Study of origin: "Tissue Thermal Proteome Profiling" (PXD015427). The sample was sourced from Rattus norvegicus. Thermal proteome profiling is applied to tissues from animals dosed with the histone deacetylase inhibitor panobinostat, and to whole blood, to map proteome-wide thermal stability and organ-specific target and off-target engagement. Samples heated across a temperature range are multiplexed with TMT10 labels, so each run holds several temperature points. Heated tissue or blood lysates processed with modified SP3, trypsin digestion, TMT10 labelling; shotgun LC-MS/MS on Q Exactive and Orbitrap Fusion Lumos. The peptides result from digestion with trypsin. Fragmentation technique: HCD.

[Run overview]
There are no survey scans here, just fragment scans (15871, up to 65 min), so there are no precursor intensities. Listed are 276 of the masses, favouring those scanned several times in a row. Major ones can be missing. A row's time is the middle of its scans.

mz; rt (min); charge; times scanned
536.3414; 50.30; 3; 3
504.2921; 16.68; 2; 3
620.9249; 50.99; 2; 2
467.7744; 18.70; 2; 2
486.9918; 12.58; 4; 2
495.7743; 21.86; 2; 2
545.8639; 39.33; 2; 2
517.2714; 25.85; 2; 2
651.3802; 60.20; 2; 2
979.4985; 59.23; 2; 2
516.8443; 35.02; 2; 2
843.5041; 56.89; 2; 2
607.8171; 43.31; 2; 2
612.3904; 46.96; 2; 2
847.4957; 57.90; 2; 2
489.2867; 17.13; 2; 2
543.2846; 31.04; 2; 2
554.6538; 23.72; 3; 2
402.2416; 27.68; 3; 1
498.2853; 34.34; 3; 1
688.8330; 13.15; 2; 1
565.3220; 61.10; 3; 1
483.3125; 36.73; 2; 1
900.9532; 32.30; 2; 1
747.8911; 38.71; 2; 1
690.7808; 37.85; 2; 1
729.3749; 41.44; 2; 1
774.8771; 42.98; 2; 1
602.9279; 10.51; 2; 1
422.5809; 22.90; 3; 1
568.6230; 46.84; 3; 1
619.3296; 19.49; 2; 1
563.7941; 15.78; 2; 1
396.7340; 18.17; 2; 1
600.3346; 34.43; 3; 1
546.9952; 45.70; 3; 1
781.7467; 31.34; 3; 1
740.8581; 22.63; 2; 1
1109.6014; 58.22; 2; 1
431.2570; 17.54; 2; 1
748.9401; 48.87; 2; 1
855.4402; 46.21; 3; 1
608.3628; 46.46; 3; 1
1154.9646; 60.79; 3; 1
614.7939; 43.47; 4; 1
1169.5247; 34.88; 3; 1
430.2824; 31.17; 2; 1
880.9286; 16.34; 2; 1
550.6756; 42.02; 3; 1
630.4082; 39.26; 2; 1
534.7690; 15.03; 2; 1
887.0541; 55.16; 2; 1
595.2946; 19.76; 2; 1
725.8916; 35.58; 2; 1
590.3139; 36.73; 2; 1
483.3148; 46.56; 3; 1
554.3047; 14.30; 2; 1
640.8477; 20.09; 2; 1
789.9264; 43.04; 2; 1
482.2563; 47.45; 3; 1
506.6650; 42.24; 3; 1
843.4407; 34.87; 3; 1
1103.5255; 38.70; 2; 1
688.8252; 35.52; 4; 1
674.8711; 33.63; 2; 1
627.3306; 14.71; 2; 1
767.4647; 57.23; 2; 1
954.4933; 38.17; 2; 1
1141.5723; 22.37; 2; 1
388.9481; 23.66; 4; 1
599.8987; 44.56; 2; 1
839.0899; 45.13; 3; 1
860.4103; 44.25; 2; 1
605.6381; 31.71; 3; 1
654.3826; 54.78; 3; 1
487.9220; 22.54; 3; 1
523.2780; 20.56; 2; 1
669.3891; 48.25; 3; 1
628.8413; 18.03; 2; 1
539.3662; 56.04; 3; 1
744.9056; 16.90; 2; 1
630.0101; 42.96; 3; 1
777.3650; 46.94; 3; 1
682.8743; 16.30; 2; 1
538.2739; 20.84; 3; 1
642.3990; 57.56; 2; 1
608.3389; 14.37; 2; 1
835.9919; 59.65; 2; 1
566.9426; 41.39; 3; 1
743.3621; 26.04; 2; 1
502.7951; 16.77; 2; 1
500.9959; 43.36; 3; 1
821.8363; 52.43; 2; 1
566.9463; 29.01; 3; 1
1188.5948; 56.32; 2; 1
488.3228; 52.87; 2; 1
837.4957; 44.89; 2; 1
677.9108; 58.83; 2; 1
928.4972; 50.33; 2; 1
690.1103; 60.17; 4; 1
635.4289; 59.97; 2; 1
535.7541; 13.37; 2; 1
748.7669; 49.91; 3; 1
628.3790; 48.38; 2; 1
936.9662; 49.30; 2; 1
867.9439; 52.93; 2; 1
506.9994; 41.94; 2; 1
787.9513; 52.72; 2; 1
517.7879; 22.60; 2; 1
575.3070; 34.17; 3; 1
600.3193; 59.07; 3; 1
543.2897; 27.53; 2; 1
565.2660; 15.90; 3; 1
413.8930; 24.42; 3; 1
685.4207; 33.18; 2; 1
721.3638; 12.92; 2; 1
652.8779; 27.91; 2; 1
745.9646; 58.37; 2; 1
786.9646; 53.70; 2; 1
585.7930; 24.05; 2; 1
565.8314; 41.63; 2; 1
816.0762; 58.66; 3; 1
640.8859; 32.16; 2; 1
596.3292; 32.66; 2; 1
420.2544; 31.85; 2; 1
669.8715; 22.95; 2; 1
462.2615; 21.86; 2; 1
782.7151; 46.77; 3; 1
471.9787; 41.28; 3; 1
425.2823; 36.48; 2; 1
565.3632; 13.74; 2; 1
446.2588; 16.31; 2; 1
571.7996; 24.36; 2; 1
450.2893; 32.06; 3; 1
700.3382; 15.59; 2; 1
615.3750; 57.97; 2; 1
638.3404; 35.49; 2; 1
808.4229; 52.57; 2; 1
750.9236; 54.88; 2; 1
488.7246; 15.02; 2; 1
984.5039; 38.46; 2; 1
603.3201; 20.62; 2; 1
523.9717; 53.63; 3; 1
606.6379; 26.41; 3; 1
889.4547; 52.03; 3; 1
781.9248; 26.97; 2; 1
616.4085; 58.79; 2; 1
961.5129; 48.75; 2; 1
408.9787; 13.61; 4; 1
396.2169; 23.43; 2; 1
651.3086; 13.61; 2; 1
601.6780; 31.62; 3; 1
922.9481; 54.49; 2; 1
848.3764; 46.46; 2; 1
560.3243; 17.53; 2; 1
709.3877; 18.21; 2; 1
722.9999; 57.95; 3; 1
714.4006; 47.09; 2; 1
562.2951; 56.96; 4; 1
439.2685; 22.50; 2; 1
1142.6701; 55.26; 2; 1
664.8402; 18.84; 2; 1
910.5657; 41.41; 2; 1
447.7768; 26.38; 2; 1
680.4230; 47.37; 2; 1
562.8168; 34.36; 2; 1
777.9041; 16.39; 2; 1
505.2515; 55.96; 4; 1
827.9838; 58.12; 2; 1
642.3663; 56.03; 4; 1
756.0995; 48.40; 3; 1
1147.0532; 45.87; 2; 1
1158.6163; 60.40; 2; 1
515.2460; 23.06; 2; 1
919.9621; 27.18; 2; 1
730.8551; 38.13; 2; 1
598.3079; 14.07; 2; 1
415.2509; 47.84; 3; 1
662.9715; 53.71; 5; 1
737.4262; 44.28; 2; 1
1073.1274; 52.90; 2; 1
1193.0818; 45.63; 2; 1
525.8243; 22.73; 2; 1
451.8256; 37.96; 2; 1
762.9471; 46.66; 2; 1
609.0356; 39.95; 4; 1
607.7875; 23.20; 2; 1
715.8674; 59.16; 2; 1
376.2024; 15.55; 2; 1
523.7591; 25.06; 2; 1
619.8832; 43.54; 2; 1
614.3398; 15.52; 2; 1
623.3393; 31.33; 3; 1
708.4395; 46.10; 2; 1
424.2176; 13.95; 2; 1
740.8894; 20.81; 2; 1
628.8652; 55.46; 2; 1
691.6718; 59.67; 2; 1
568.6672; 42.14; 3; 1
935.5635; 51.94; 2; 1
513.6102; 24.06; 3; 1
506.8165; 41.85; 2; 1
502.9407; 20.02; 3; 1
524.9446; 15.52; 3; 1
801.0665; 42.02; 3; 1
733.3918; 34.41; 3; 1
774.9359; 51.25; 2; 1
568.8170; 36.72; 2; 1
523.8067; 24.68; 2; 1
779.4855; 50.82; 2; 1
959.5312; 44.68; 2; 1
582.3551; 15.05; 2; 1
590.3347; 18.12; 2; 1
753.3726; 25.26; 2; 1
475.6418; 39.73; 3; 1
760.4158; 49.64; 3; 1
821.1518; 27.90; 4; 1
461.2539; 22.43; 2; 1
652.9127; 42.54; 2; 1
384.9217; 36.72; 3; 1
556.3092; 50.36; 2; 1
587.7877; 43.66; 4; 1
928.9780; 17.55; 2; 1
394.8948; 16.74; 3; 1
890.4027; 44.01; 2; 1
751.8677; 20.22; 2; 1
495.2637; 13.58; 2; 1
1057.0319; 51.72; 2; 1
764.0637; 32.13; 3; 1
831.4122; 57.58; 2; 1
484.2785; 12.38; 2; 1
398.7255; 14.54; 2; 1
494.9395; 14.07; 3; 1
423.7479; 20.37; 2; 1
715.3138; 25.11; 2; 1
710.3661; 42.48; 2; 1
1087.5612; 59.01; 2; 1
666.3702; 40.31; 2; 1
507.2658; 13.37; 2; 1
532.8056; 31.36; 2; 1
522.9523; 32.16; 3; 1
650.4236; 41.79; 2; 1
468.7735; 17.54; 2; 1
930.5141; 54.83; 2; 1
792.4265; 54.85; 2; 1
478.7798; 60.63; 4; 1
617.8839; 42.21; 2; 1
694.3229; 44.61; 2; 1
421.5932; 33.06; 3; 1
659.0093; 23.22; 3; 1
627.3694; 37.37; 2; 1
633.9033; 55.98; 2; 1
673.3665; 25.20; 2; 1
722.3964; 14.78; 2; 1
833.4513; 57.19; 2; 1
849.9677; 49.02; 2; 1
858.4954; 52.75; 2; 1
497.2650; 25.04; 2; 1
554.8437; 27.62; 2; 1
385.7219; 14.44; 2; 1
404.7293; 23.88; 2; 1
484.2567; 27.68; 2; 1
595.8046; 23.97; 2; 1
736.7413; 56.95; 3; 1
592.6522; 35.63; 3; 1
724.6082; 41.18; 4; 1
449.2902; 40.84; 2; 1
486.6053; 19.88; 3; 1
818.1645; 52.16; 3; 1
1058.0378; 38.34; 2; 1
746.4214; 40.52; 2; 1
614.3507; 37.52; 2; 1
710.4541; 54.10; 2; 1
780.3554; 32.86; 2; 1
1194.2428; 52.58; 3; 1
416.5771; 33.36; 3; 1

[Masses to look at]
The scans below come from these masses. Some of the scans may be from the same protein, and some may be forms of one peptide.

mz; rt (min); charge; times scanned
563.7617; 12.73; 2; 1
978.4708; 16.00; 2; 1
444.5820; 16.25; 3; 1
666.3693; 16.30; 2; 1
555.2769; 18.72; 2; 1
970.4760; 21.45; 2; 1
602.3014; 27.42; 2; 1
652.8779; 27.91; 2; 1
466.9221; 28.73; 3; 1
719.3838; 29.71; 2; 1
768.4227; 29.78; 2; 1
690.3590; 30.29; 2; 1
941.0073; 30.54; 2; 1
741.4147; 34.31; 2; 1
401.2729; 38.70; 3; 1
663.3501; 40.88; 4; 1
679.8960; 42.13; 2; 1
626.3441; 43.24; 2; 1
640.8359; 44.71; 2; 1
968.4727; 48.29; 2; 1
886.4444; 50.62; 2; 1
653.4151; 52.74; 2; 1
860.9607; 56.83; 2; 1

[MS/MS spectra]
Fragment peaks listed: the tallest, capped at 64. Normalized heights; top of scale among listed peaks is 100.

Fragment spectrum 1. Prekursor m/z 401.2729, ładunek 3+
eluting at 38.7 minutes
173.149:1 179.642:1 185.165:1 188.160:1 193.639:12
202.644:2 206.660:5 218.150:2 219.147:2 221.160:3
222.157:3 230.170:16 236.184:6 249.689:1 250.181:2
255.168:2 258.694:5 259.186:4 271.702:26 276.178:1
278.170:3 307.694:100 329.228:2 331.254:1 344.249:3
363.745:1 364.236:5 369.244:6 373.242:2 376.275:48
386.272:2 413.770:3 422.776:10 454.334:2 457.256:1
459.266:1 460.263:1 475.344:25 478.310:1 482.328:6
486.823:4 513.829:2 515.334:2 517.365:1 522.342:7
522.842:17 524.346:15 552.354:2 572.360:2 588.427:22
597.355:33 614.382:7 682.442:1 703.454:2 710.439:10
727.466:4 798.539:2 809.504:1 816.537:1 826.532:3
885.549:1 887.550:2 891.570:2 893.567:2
Ions assigned: 230.170 whole tag, 307.694 b4++, 364.236 b5++, 376.275 y1+, 413.770 b6++, 422.776 y6++, 475.344 y2+, 588.427 y3+, 597.355 b4-NH3+, 614.382 b4+, 710.439 b5-NH3+, 727.466 b5+, 798.539 a6+, 809.504 b6-NH3+, 826.532 b6+
Rank 1: [TMT6plex]-KGAQIVK[TMT6plex] [40%]; K[TMT6plex]GAQIVK[TMT6plex] [10%]
The site of the modification is ambiguous.
Protein: Ankyrin 1 (Ank1, A0ABK0LZJ1), if the peptide is right

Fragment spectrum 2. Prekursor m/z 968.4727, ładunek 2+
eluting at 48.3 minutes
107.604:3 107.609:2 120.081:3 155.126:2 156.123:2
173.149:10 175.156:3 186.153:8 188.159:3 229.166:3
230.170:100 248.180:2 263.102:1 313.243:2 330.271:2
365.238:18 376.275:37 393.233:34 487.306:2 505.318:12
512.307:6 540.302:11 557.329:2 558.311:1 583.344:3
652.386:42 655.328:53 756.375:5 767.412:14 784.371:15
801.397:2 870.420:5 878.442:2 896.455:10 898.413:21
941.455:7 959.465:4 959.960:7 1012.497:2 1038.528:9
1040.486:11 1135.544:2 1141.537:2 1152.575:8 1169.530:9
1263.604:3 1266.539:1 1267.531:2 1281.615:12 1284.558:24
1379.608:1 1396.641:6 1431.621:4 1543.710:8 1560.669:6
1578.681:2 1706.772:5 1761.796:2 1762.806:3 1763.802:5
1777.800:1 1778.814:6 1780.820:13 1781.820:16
Ions assigned: 120.081 imm(F), 230.170 whole tag, 263.102 internal FD, 365.238 a1+, 376.275 y1+, 393.233 b1+, 487.306 y2-H2O+, 505.318 y2+, 512.307 a2+, 540.302 b2+, 652.386 y3+, 655.328 b3+, 756.375 a4+, 767.412 y4+, 784.371 b4+, 870.420 a5+, 878.442 y5-H2O+, 896.455 y5+, 898.413 b5+, 959.465 precursor-H2O++, 959.960 precursor-NH3++, 1012.497 a7+, 1038.528 y7+, 1040.486 b7+, 1135.544 y8-NH3+, 1141.537 a8+, 1152.575 y8+, 1169.530 b8+, 1263.604 y9-H2O+, 1266.539 b9-H2O+, 1267.531 b9-NH3+, 1281.615 y9+, 1284.558 b9+, 1379.608 y10-NH3+, 1396.641 y10+, 1431.621 b10+, 1543.710 y11+, 1560.669 b11+
Rank 1: [TMT6plex]-YFDENAAEDFEK[TMT6plex] [99%]
Protein: Ubiquitin carboxyl-terminal hydrolase 15 (Usp15, Q9R085)

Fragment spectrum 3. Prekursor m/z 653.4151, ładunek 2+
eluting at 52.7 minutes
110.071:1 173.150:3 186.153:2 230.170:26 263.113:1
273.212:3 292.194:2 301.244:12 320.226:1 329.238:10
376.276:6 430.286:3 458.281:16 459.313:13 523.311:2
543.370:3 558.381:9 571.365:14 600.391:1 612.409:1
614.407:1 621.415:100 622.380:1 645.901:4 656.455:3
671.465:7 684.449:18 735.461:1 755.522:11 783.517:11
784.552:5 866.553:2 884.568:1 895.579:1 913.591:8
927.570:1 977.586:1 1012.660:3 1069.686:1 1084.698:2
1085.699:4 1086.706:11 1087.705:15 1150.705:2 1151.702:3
Ions assigned: 230.170 whole tag, 301.244 a1+, 329.238 b1+, 376.276 y1+, 430.286 a2+, 458.281 b2+, 459.313 y2-CH4SO+, 523.311 y2+, 543.370 a3+, 558.381 y3-CH4SO+, 571.365 b3+, 621.415 precursor-CH4SO++, 622.380 y3+, 656.455 a4+, 671.465 y4-CH4SO+, 684.449 b4+, 735.461 y4+, 755.522 a5+, 783.517 b5+, 784.552 y5-CH4SO+, 866.553 b6-CH4SO+, 913.591 y6-CH4SO+, 977.586 y6+
Rank 1: [TMT6plex]-VELLVM[Oxidation]K[TMT6plex] [99%]
Protein: 26S proteasome non-ATPase regulatory subunit 13 (Psmd13, B0BN93)

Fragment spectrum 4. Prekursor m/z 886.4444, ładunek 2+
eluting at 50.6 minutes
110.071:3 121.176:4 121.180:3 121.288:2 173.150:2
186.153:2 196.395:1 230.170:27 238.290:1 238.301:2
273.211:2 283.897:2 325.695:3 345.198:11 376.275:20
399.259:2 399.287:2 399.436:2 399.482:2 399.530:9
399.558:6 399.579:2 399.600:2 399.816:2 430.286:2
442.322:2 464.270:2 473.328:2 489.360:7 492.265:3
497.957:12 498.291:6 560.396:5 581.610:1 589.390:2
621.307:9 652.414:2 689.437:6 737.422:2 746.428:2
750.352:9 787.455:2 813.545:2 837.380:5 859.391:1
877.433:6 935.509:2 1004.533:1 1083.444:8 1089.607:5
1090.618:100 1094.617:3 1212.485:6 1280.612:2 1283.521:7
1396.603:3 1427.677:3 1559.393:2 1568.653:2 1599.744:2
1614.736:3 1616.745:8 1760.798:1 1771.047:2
Ions assigned: 230.170 whole tag, 345.198 b1+, 376.275 y1+, 464.270 a2+, 489.360 y2+, 492.265 b2+, 560.396 y3+, 621.307 b3+, 689.437 y4+, 750.352 b4+, 787.455 y5-NH3+, 837.380 b5+, 877.433 precursor-H2O++, 935.509 y6+, 1004.533 y7-H2O+, 1083.444 b7+, 1212.485 b8+, 1280.612 y9+, 1283.521 b9+, 1396.603 b10+, 1427.677 y10+
Rank 1: [TMT6plex]-DFEESMDEALK[TMT6plex] [99%]
Protein: AT-rich interactive domain-containing protein 4A (Arid4a, A0A0G2K094)

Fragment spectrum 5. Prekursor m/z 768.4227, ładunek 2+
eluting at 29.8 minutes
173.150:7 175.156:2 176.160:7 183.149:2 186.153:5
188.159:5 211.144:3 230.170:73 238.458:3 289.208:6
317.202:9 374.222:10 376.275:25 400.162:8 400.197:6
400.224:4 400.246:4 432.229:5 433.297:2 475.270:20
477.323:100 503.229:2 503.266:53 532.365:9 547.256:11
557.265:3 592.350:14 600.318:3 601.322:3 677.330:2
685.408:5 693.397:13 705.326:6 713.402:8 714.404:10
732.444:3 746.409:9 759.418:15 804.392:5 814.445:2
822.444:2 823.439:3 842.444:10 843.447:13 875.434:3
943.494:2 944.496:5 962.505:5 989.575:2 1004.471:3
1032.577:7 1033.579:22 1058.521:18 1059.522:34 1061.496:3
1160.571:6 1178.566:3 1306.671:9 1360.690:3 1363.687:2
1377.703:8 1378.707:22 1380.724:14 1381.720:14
Ions assigned: 230.170 whole tag, 289.208 a1+, 317.202 b1+, 376.275 y1+, 432.229 b2+, 532.365 y3+, 547.256 b3+, 601.322 y10-H2O++, 677.330 a5+, 705.326 b5+, 732.444 y5+, 759.418 precursor-H2O++, 804.392 b6+, 875.434 b7+, 989.575 y8+, 1004.471 b8+, 1061.496 b9+, 1160.571 b10+
Rank 1: [TMT6plex]-SDDSAVAEGVK[TMT6plex] [99%]
Protein: AT-rich interactive domain-containing protein 4A (Arid4a, A0A0G2K094)

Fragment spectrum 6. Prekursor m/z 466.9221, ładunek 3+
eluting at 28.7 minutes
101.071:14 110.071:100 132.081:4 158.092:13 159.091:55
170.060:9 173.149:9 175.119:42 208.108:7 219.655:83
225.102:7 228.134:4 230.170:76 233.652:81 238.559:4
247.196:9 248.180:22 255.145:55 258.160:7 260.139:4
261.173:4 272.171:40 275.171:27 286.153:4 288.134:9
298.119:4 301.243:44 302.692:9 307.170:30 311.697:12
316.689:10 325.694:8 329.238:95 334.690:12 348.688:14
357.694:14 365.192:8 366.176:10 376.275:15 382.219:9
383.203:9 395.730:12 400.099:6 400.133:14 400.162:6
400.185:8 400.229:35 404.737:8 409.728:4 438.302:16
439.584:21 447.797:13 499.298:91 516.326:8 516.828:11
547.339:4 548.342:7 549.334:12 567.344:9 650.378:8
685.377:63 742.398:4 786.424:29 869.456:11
Ions assigned: 101.071 imm(Q), 110.071 imm(H), 158.092 y1-NH3+, 159.091 imm(W), 175.119 y1+, 228.134 internal VQ, 230.170 whole tag, 233.652 b2++, 255.145 y2-NH3+, 258.160 internal WV-CO, 260.139 internal TW-CO, 272.171 y2+, 286.153 internal WV, 288.134 internal TW, 301.243 a1+, 307.170 b3++, 329.238 b1+, 348.688 b4-H2O++, 357.694 b4++, 382.219 y3-H2O+, 383.203 y3-NH3+, 400.229 y3+, 438.302 a2+, 499.298 y4+, 549.334 b3-CH4SO+, 650.378 b4-CH4SO+, 685.377 y5+, 786.424 y6+
Rank 1: [TMT6plex]-VHM[Oxidation]TWVQPR [99%]
Protein: 26S proteasome non-ATPase regulatory subunit 13 (Psmd13, B0BN93)

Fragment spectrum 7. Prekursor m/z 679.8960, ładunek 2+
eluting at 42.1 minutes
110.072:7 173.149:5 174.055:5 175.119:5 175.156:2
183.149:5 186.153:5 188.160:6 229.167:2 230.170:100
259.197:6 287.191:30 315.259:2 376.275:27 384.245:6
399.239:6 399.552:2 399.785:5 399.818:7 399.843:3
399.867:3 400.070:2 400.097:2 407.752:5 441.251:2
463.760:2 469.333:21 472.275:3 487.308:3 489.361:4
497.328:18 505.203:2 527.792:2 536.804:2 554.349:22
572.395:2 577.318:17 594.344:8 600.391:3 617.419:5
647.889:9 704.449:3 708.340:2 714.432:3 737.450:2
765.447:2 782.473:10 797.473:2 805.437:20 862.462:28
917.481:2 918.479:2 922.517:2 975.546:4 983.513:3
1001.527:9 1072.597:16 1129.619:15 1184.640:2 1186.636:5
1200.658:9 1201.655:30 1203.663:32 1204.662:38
Ions assigned: 230.170 whole tag, 259.197 a1+, 287.191 b1+, 376.275 y1+, 384.245 b2+, 469.333 a3+, 497.328 b3+, 536.804 y7++, 554.349 b4+, 577.318 y2-NH3+, 594.344 y2+, 737.450 a6+, 765.447 b6+, 805.437 y4+, 862.462 y5+, 975.546 y6+, 983.513 b7+, 1072.597 y7+
Rank 1: [TMT6plex]-GPLGPNW[Dioxidation]K[TMT6plex] [90%]
Protein: Phosphatidylinositol transfer protein alpha isoform (Pitpna, P16446) (or a close relative)

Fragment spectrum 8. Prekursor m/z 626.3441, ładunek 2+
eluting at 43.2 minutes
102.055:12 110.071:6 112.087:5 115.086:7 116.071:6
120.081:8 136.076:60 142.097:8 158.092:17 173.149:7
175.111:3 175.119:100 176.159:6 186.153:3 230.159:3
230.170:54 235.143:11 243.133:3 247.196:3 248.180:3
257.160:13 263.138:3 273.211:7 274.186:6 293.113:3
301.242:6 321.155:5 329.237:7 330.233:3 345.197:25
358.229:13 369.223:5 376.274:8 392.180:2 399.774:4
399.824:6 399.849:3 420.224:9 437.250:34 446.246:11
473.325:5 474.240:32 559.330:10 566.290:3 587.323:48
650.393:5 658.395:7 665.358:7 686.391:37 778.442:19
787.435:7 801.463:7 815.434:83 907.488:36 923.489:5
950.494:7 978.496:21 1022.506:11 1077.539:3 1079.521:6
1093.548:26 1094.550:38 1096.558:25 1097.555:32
Ions assigned: 102.055 imm(E), 112.087 imm(R-NH3), 136.076 imm(Y), 158.092 y1-NH3+, 175.119 y1+, 230.170 whole tag, 235.143 internal YV-CO, 243.133 internal EL, 257.160 y2-NH3+, 263.138 internal YV, 274.186 y2+, 293.113 internal EY, 345.197 b1+, 392.180 internal VEY, 420.224 y3-NH3+, 437.250 y3+, 446.246 a2+, 474.240 b2+, 559.330 a3+, 566.290 y4+, 587.323 b3+, 658.395 a4+, 665.358 y5+, 686.391 b4+, 778.442 y6+, 787.435 a5+, 815.434 b5+, 907.488 y7+, 978.496 b6+
Rank 1: [TMT6plex]-DELVEYVR [99%]
Protein: Coiled-coil domain-containing protein 91 (Ccdc91, Q6AY97)

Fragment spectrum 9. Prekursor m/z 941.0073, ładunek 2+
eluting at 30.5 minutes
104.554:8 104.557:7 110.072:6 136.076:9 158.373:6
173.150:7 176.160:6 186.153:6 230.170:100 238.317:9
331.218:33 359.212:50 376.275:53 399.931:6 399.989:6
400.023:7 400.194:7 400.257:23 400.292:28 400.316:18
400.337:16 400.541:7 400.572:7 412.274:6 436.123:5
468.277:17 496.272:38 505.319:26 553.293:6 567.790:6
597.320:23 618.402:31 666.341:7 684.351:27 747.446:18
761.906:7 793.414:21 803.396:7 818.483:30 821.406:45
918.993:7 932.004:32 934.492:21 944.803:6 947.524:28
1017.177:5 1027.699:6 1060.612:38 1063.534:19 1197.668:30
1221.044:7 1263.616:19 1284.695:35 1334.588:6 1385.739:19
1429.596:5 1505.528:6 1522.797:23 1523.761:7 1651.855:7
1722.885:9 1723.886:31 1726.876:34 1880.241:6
Ions assigned: 110.072 imm(H), 230.170 whole tag, 331.218 a1+, 359.212 b1+, 376.275 y1+, 468.277 a2+, 496.272 b2+, 505.319 y2+, 567.790 b8++, 597.320 b3+, 618.402 y3+, 666.341 b4-H2O+, 684.351 b4+, 747.446 y4+, 761.906 y11++, 793.414 a5+, 803.396 b5-H2O+, 818.483 y5+, 821.406 b5+, 932.004 precursor-H2O++, 934.492 b6+, 947.524 y6+, 1060.612 y7+, 1063.534 b7+, 1197.668 y8+, 1263.616 b9+, 1284.695 y9+, 1385.739 y10+, 1522.797 y11+
Rank 1: [TMT6plex]-EHTSHLEAELEK[TMT6plex] [99%]
Protein: Ribosome-binding protein 1 (Rrbp1, F1M853)

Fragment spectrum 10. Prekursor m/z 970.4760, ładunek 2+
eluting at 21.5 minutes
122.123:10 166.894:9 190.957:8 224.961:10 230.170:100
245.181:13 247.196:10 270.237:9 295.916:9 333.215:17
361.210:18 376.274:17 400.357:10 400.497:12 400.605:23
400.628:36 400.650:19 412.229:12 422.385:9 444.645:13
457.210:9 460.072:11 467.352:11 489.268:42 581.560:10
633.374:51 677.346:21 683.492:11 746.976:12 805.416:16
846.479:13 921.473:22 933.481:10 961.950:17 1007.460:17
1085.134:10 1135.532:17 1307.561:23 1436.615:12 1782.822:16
Ions assigned: 230.170 whole tag, 333.215 a1+, 361.210 b1+, 376.274 y1+, 489.268 b2+, 633.374 y3+, 677.346 b4+, 805.416 b5+, 933.481 y6+, 961.950 precursor-NH3++, 1007.460 b7+, 1135.532 b8+, 1307.561 b10+, 1436.615 b11+
Rank 1: [TMT6plex]-MQSTQSDQGDEQK[TMT6plex] [99%]
Protein: DNA helicase B (Helb, D4AAN8)

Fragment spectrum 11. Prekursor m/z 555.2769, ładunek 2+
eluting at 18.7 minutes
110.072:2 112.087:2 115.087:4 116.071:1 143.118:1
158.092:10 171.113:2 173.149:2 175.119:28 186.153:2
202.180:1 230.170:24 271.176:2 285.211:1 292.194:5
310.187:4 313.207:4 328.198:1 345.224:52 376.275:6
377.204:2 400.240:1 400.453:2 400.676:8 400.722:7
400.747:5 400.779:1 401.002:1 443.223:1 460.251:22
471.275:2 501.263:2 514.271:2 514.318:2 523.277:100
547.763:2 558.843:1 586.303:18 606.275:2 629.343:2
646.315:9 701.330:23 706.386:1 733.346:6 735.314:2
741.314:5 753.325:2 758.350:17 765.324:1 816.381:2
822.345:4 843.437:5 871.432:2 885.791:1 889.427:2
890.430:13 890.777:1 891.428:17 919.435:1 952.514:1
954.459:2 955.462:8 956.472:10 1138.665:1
Ions assigned: 112.087 imm(R-NH3), 158.092 y1-NH3+, 175.119 y1+, 230.170 whole tag, 271.176 y2-NH3+, 328.198 y3-NH3+, 345.224 y3+, 377.204 b1+, 400.240 b2-CH4SO+, 443.223 y4-NH3+, 460.251 y4+, 471.275 b3-CH4SO+, 523.277 precursor-CH4SO++, 586.303 b4-CH4SO+, 646.315 y6+, 701.330 b5-CH4SO+, 733.346 y7+, 758.350 b6-CH4SO+, 765.324 b5+, 822.345 b6+, 871.432 b7-CH4SO+
Rank 1: [TMT6plex]-M[Oxidation]SADDGIR [99%]
Protein: Beta-2-syntrophin (Sntb2, D3ZMX6)

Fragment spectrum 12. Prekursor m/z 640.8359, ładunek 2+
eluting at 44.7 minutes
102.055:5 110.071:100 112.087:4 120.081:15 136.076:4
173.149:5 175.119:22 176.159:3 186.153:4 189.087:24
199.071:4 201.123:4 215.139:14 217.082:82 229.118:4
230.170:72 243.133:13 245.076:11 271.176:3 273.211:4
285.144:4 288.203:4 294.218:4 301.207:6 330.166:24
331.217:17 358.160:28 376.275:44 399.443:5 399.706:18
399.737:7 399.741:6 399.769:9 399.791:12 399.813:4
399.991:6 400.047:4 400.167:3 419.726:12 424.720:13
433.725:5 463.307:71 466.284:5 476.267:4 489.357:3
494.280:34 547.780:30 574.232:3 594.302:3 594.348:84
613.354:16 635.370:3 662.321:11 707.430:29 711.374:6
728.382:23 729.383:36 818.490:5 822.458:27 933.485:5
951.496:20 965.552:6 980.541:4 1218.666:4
Ions assigned: 102.055 imm(E), 189.087 a2+, 199.071 b2-H2O+, 217.082 b2+, 230.170 whole tag, 330.166 b3+, 358.160 internal LED, 376.275 y1+, 463.307 y2+, 574.232 b5+, 594.348 y3+, 707.430 y4+, 822.458 y5+, 933.485 y6-H2O+, 951.496 y6+
Rank 1: SELEDIMSK[TMT6plex] [99%]
Protein: Phosphatidylinositol 3,4,5-trisphosphate-dependent Rac exchanger 1 protein (Prex1, A0A8I6GLR6)

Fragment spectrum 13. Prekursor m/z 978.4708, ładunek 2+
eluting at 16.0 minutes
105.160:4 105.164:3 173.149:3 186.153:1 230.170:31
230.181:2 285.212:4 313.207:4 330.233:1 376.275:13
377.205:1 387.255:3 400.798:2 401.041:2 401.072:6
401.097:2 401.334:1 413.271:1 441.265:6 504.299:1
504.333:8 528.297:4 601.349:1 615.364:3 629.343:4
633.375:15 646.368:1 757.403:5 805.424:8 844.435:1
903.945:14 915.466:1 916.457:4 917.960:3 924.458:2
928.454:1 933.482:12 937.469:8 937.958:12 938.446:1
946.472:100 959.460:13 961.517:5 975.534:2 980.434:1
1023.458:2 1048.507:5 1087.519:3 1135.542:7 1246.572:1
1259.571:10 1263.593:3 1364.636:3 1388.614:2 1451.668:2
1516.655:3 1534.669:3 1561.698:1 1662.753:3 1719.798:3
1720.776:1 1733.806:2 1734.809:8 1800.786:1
Relative to scan 10, this peptide measures about 15.99 Da heavier. The peaks in common include that scan's y1+, y3+ and y6+. Shifted by that mass: that scan's b1+ to 377.205, b7+ to 1023.458.
Ions assigned: 230.170 whole tag, 376.275 y1+, 377.205 b1+, 441.265 b2-CH4SO+, 504.333 y2+, 528.297 b3-CH4SO+, 615.364 y3-H2O+, 629.343 b4-CH4SO+, 633.375 y3+, 757.403 b5-CH4SO+, 805.424 y5+, 844.435 b6-CH4SO+, 915.466 y6-H2O+, 916.457 y6-NH3+, 933.482 y6+, 946.472 precursor-CH4SO++, 959.460 b7-CH4SO+, 1023.458 b7+, 1048.507 y7+, 1087.519 b8-CH4SO+, 1135.542 y8+, 1246.572 y9-NH3+, 1259.571 b10-CH4SO+, 1263.593 y9+, 1364.636 y10+, 1388.614 b11-CH4SO+, 1451.668 y11+
Rank 1: [TMT6plex]-M[Oxidation]QSTQSDQGDEQK[TMT6plex] [99%]
Protein: DNA helicase B (Helb, D4AAN8)

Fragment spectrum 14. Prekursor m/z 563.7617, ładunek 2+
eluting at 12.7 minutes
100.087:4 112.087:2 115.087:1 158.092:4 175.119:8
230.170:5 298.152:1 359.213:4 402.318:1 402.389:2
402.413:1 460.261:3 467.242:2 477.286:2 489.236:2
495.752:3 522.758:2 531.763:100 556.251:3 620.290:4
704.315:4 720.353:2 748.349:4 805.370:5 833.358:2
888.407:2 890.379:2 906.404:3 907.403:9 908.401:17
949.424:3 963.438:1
Ions assigned: 112.087 imm(R-NH3), 158.092 y1-NH3+, 175.119 y1+, 230.170 whole tag, 359.213 b1+, 460.261 b2+, 531.763 precursor-CH4SO++, 620.290 b3+, 704.315 y6-CH4SO+, 720.353 a4+, 748.349 b4+, 805.370 b5+, 888.407 b6-CH4SO+
Rank 1: [TMT6plex]-ETC[Carbamidomethyl]QGM[Oxidation]R [90%]
Protein: DNA-directed RNA polymerase subunit beta (Polr2b, A6JCV0)

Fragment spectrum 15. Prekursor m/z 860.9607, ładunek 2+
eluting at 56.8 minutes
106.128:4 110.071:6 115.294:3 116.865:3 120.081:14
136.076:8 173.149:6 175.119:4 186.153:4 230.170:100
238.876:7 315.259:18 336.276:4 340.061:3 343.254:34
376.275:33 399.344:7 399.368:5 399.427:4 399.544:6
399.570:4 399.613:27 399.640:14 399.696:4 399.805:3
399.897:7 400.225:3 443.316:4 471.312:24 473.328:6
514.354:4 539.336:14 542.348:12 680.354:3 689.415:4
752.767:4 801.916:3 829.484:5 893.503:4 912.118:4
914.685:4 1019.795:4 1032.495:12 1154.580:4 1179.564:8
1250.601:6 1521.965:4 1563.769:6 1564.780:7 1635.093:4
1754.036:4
Ions assigned: 120.081 imm(F), 136.076 imm(Y), 230.170 whole tag, 315.259 a1+, 343.254 b1+, 376.275 y1+, 443.316 a2+, 471.312 b2+, 514.354 a3+, 539.336 y2+, 542.348 b3+, 689.415 b4+, 893.503 b6+, 1032.495 y6+, 1179.564 y7+, 1250.601 y8+
Rank 1: [TMT6plex]-LQAFGFC[Carbamidomethyl]EYK[TMT6plex] [99%]
Protein: RNA-binding protein 25 (Rbm25, A0A8I6GMR5)

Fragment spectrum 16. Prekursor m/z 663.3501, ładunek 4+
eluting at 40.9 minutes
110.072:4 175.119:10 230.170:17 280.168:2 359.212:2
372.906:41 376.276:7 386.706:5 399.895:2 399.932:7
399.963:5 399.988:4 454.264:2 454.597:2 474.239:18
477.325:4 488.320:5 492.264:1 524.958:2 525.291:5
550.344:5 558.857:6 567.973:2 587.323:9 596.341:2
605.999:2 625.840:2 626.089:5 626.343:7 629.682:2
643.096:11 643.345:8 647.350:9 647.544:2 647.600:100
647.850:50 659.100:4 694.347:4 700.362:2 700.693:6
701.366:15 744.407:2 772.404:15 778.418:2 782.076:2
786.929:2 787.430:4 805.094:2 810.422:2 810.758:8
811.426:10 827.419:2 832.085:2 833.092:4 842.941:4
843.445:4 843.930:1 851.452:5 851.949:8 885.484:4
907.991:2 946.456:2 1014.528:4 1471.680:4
Ions assigned: 175.119 y1+, 230.170 whole tag, 359.212 b1+, 372.906 y7+++, 454.264 y9+++, 454.597 y9+++ isotope, 474.239 b2+, 488.320 y4+, 550.344 y7-NH3++, 558.857 y7++, 587.323 b3+, 647.350 precursor-CH4SO++++, 701.366 b4+, 744.407 a5+, 772.404 b5+, 810.422 y11-NH3++, 885.484 b6+, 1014.528 b7+
Rank 1: [TMT6plex]-EDINAIEM[Oxidation]EEDK[TMT6plex]RDLISR [99%]
Protein: RNA-binding protein 25 (Rbm25, A0A8I6GMR5)

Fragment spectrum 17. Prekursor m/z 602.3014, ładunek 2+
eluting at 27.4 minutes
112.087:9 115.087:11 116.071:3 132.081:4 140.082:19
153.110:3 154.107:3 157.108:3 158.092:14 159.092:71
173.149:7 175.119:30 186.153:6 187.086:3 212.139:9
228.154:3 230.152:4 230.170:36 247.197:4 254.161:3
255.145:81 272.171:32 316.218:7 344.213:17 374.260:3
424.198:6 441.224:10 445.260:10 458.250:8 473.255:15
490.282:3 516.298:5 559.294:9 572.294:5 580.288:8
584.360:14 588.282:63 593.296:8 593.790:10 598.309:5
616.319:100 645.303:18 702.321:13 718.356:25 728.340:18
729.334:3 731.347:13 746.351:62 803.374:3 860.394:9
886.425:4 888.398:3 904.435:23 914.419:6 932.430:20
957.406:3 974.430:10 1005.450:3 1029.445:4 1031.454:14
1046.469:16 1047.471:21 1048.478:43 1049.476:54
Ions assigned: 112.087 imm(R-NH3), 157.108 y1-H2O+, 158.092 y1-NH3+, 159.092 imm(W), 175.119 y1+, 230.170 whole tag, 254.161 y2-H2O+, 255.145 y2-NH3+, 272.171 y2+, 316.218 a1+, 344.213 b1+, 441.224 y3-NH3+, 445.260 a2+, 458.250 y3+, 473.255 b2+, 559.294 y4+, 588.282 b3+, 593.296 precursor-H2O++, 593.790 precursor-NH3++, 598.309 y5-H2O+, 616.319 y5+, 645.303 b4+, 718.356 a5+, 728.340 b5-H2O+, 731.347 y6+, 746.351 b5+, 860.394 y7+, 904.435 a6+, 914.419 b6-H2O+, 932.430 b6+
Rank 1: [TMT6plex]-NEDGTWPR [99%]
Protein: Ubiquitin carboxyl-terminal hydrolase 15 (Usp15, Q9R085) (or a close relative)

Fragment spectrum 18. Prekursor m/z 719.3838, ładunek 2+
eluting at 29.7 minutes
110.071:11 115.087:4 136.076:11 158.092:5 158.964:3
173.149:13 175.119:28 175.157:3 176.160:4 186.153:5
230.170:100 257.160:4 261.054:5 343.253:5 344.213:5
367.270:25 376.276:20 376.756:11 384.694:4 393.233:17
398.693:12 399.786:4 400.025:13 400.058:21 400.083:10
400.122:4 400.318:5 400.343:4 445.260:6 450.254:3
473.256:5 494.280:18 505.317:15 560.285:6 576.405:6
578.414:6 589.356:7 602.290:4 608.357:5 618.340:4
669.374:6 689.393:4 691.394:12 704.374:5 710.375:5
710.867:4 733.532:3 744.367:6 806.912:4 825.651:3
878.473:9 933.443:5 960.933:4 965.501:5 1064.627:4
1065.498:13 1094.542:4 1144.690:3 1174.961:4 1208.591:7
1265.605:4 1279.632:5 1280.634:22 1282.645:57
Ions assigned: 136.076 imm(Y), 158.092 y1-NH3+, 175.119 y1+, 230.170 whole tag, 257.160 y2-NH3+, 344.213 b1+, 445.260 a2+, 473.256 b2+, 560.285 b3+, 710.375 precursor-H2O++, 710.867 precursor-NH3++, 744.367 b5+, 878.473 y8+, 965.501 y9+, 1065.498 b8+, 1094.542 y10+
Rank 1: [TMT6plex]-NESPSYSAVVR [99%]
Protein: Zinc finger FYVE domain-containing protein 26 (Zfyve26, D4A8G9)

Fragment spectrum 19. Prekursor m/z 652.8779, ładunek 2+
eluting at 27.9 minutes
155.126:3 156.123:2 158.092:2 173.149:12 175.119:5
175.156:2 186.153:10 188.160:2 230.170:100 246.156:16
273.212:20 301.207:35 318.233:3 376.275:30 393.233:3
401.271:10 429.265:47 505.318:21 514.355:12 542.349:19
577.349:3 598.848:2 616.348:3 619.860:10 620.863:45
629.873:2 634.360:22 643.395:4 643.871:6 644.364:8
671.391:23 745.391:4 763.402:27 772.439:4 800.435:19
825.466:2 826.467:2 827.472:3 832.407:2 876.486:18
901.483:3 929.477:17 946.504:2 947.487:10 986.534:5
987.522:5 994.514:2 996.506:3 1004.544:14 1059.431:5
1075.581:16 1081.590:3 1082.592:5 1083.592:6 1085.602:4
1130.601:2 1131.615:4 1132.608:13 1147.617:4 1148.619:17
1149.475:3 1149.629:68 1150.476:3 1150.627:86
Ions assigned: 230.170 whole tag, 273.212 a1+, 301.207 b1+, 376.275 y1+, 401.271 a2+, 429.265 b2+, 505.318 y2+, 514.355 a3+, 542.349 b3+, 616.348 y3-H2O+, 634.360 y3+, 643.395 a4+, 643.871 precursor-H2O++, 644.364 precursor-NH3++, 671.391 b4+, 745.391 y4-H2O+, 763.402 y4+, 772.439 a5+, 800.435 b5+, 876.486 y5+, 901.483 a6+, 929.477 b6+, 986.534 y6-H2O+, 987.522 y6-NH3+, 1004.544 y6+
Rank 1: [TMT6plex]-AQIEEEK[TMT6plex] [50%]; [TMT6plex]-AQLEEEK[TMT6plex] [50%]
These differ only by I and L, which have the same mass.
Protein: Kinesin light chain 1 (Klc1, P37285) (or a close relative)

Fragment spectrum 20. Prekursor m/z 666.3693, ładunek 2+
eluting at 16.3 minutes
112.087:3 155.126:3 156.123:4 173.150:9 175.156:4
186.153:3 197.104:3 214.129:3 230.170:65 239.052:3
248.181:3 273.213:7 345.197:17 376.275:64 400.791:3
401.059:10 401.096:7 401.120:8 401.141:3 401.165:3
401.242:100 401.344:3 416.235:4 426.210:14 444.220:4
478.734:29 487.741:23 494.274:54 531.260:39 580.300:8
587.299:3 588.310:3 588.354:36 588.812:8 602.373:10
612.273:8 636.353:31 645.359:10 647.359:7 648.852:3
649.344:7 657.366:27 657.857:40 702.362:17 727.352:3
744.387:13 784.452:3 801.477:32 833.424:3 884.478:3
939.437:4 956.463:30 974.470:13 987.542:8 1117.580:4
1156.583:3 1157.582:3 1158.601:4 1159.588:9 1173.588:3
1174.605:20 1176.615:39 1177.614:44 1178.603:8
Ions assigned: 112.087 imm(R-NH3), 214.129 internal GR, 230.170 whole tag, 345.197 b1+, 376.275 y1+, 401.242 y5++, 416.235 b2+, 426.210 internal DGRP, 478.734 b7++, 494.274 y7++, 531.260 b3+, 588.354 y3+, 657.366 precursor-H2O++, 657.857 precursor-NH3++, 727.352 b5-NH3+, 744.387 b5+, 784.452 y5-NH3+, 801.477 y5+, 939.437 b7-NH3+, 956.463 b7+, 987.542 y7+
Rank 1: [TMT6plex]-DADGRPDK[TMT6plex] [80%]
Protein: Ubiquitin carboxyl-terminal hydrolase 15 (Usp15, Q9R085), if the peptide is right

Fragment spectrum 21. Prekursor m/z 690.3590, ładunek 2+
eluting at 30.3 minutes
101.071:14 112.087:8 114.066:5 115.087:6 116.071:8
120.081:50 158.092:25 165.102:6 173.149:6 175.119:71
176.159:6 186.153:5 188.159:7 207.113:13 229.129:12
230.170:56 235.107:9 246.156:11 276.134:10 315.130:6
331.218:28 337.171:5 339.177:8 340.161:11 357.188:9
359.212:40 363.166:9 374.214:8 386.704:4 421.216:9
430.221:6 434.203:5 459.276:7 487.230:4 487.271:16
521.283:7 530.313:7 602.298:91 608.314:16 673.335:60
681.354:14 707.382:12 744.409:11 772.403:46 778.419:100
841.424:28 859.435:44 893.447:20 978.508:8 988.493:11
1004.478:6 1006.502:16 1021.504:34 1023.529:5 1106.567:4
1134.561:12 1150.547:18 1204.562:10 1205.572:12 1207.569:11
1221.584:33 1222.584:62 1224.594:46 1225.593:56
Ions assigned: 101.071 imm(Q), 112.087 imm(R-NH3), 120.081 imm(F), 158.092 y1-NH3+, 175.119 y1+, 207.113 internal SF-CO, 229.129 y2-NH3+, 230.170 whole tag, 235.107 internal SF, 246.156 y2+, 276.134 internal FQ, 315.130 internal QDA, 331.218 a1+, 357.188 y3-NH3+, 359.212 b1+, 363.166 internal SFQ, 374.214 y3+, 434.203 internal SFQA, 459.276 a2+, 487.271 b2+, 521.283 y4+, 602.298 b3+, 608.314 y5+, 673.335 b4+, 681.354 precursor-H2O++, 707.382 y6+, 744.409 a5+, 772.403 b5+, 778.419 y7+, 841.424 b6-H2O+, 859.435 b6+, 893.447 y8+, 978.508 a7+, 988.493 b7-H2O+, 1004.478 y9-NH3+, 1006.502 b7+, 1021.504 y9+, 1106.567 a8+, 1134.561 b8+
Rank 1: [TMT6plex]-EQDAVSFQAR [99%]
Protein: Coiled-coil domain-containing protein 91 (Ccdc91, Q6AY97)

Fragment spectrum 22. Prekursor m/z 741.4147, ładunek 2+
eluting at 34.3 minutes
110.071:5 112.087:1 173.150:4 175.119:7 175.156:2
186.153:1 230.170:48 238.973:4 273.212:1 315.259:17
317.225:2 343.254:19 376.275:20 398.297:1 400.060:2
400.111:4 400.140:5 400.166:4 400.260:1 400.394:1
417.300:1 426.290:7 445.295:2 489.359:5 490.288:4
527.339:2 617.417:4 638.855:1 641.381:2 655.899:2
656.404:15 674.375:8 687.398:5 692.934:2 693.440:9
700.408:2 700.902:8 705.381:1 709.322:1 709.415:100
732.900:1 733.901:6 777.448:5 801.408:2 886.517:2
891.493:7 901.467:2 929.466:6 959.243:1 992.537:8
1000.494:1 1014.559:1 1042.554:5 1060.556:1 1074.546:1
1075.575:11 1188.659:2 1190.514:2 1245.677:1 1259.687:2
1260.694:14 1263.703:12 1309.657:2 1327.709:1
Ions assigned: 230.170 whole tag, 315.259 a1+, 343.254 b1+, 376.275 y1+, 426.290 b2-CH4SO+, 489.359 y2+, 490.288 b2+, 527.339 b3-CH4SO+, 617.417 y3+, 641.381 b4-CH4SO+, 705.381 b4+, 709.415 precursor-CH4SO++, 732.900 precursor-NH3++, 777.448 y4+, 801.408 b5-CH4SO+, 891.493 y5+, 929.466 b6-CH4SO+, 992.537 y6+, 1042.554 b7-CH4SO+, 1075.575 y7-CH4SO+
Rank 1: [TMT6plex]-LM[Oxidation]TNC[Carbamidomethyl]QIK[TMT6plex] [99%]
Protein: DNA helicase B (Helb, D4AAN8)

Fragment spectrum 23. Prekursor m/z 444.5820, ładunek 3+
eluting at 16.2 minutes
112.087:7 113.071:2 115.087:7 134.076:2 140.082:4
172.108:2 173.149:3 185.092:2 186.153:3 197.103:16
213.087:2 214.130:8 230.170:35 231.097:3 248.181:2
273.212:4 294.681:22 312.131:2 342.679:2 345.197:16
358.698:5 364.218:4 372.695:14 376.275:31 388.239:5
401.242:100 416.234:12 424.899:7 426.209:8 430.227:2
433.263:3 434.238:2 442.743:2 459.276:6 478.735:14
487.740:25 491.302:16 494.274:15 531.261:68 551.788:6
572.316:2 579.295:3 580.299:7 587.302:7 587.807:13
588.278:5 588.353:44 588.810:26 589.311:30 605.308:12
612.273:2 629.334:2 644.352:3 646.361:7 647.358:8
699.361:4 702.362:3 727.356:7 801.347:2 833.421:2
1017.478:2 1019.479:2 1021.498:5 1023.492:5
Ions assigned: 112.087 imm(R-NH3), 185.092 internal PD-CO, 213.087 internal PD, 214.130 internal GR, 230.170 whole tag, 294.681 y3++, 345.197 b1+, 364.218 y4-NH3++, 372.695 b5++, 376.275 y1+, 388.239 a2+, 401.242 y5++, 416.234 b2+, 426.209 internal DGRP, 478.735 b7++, 491.302 y2+, 494.274 y7++, 531.261 b3+, 588.278 b4+, 588.353 y3+, 727.356 b5-NH3+
Rank 1: [TMT6plex]-DADGRPDK[TMT6plex] [99%]
Protein: Ubiquitin carboxyl-terminal hydrolase 15 (Usp15, Q9R085)

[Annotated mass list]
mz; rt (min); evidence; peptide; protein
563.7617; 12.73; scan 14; [TMT6plex]-ETC[Carbamidomethyl]QGM[Oxidation]R; Polr2b
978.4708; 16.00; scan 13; [TMT6plex]-M[Oxidation]QSTQSDQGDEQK[TMT6plex]; Helb
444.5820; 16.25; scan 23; [TMT6plex]-DADGRPDK[TMT6plex]; Usp15
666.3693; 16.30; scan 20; [TMT6plex]-DADGRPDK[TMT6plex] (uncertain); Usp15, if the peptide is right
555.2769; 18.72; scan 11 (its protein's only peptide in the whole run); [TMT6plex]-M[Oxidation]SADDGIR; Sntb2 (rests on one peptide)
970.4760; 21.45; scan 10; [TMT6plex]-MQSTQSDQGDEQK[TMT6plex]; Helb
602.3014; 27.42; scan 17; [TMT6plex]-NEDGTWPR; Usp15 (or a close relative)
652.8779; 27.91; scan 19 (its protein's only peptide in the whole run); [TMT6plex]-AQIEEEK[TMT6plex] (I or L uncertain); Klc1 (or a close relative) (rests on one peptide)
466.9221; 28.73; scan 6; [TMT6plex]-VHM[Oxidation]TWVQPR; Psmd13
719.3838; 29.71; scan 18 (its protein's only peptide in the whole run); [TMT6plex]-NESPSYSAVVR; Zfyve26 (rests on one peptide)
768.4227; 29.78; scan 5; [TMT6plex]-SDDSAVAEGVK[TMT6plex]; Arid4a
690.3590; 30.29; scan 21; [TMT6plex]-EQDAVSFQAR; Ccdc91
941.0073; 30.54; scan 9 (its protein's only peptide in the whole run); [TMT6plex]-EHTSHLEAELEK[TMT6plex]; Rrbp1 (rests on one peptide)
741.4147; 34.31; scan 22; [TMT6plex]-LM[Oxidation]TNC[Carbamidomethyl]QIK[TMT6plex]; Helb
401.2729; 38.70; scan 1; [TMT6plex]-KGAQIVK[TMT6plex] (only a guess); Ank1, if the peptide is right
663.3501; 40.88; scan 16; [TMT6plex]-EDINAIEM[Oxidation]EEDK[TMT6plex]RDLISR; Rbm25
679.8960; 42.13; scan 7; [TMT6plex]-GPLGPNW[Dioxidation]K[TMT6plex]; Pitpna (or a close relative)
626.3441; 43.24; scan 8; [TMT6plex]-DELVEYVR; Ccdc91
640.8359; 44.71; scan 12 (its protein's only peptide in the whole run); SELEDIMSK[TMT6plex]; Prex1 (rests on one peptide)
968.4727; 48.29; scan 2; [TMT6plex]-YFDENAAEDFEK[TMT6plex]; Usp15
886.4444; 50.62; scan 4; [TMT6plex]-DFEESMDEALK[TMT6plex]; Arid4a
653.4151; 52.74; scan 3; [TMT6plex]-VELLVM[Oxidation]K[TMT6plex]; Psmd13
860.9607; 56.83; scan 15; [TMT6plex]-LQAFGFC[Carbamidomethyl]EYK[TMT6plex]; Rbm25

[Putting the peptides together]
- Scans 2, 17 and 23: 3 peptides of Ubiquitin carboxyl-terminal hydrolase 15 (Usp15, Q9R085). These scans cover residues 215-222, 380-387 and 732-743 of its 952 residues. 1 of the peptides could also come from a close relative. Scan 20 may belong here too.
- Scans 3 and 6: 2 peptides of 26S proteasome non-ATPase regulatory subunit 13 (Psmd13, B0BN93). These scans cover residues 307-313 and 331-339 of its 376 residues.
- Scans 4 and 5: 2 peptides of AT-rich interactive domain-containing protein 4A (Arid4a, A0A0G2K094). These scans cover residues 442-452 and 906-916 of its 1277 residues.
- Scans 8 and 21: 2 peptides of Coiled-coil domain-containing protein 91 (Ccdc91, Q6AY97). These scans cover residues 179-188 and 395-402 of its 442 residues.
- Scans 10, 13 and 22: 2 peptides of DNA helicase B (Helb, D4AAN8). These scans cover residues 174-186 and 849-856 of its 1087 residues.
- Scans 15 and 16: 2 peptides of RNA-binding protein 25 (Rbm25, A0A8I6GMR5). These scans cover residues 145-154 and 280-297 of its 855 residues.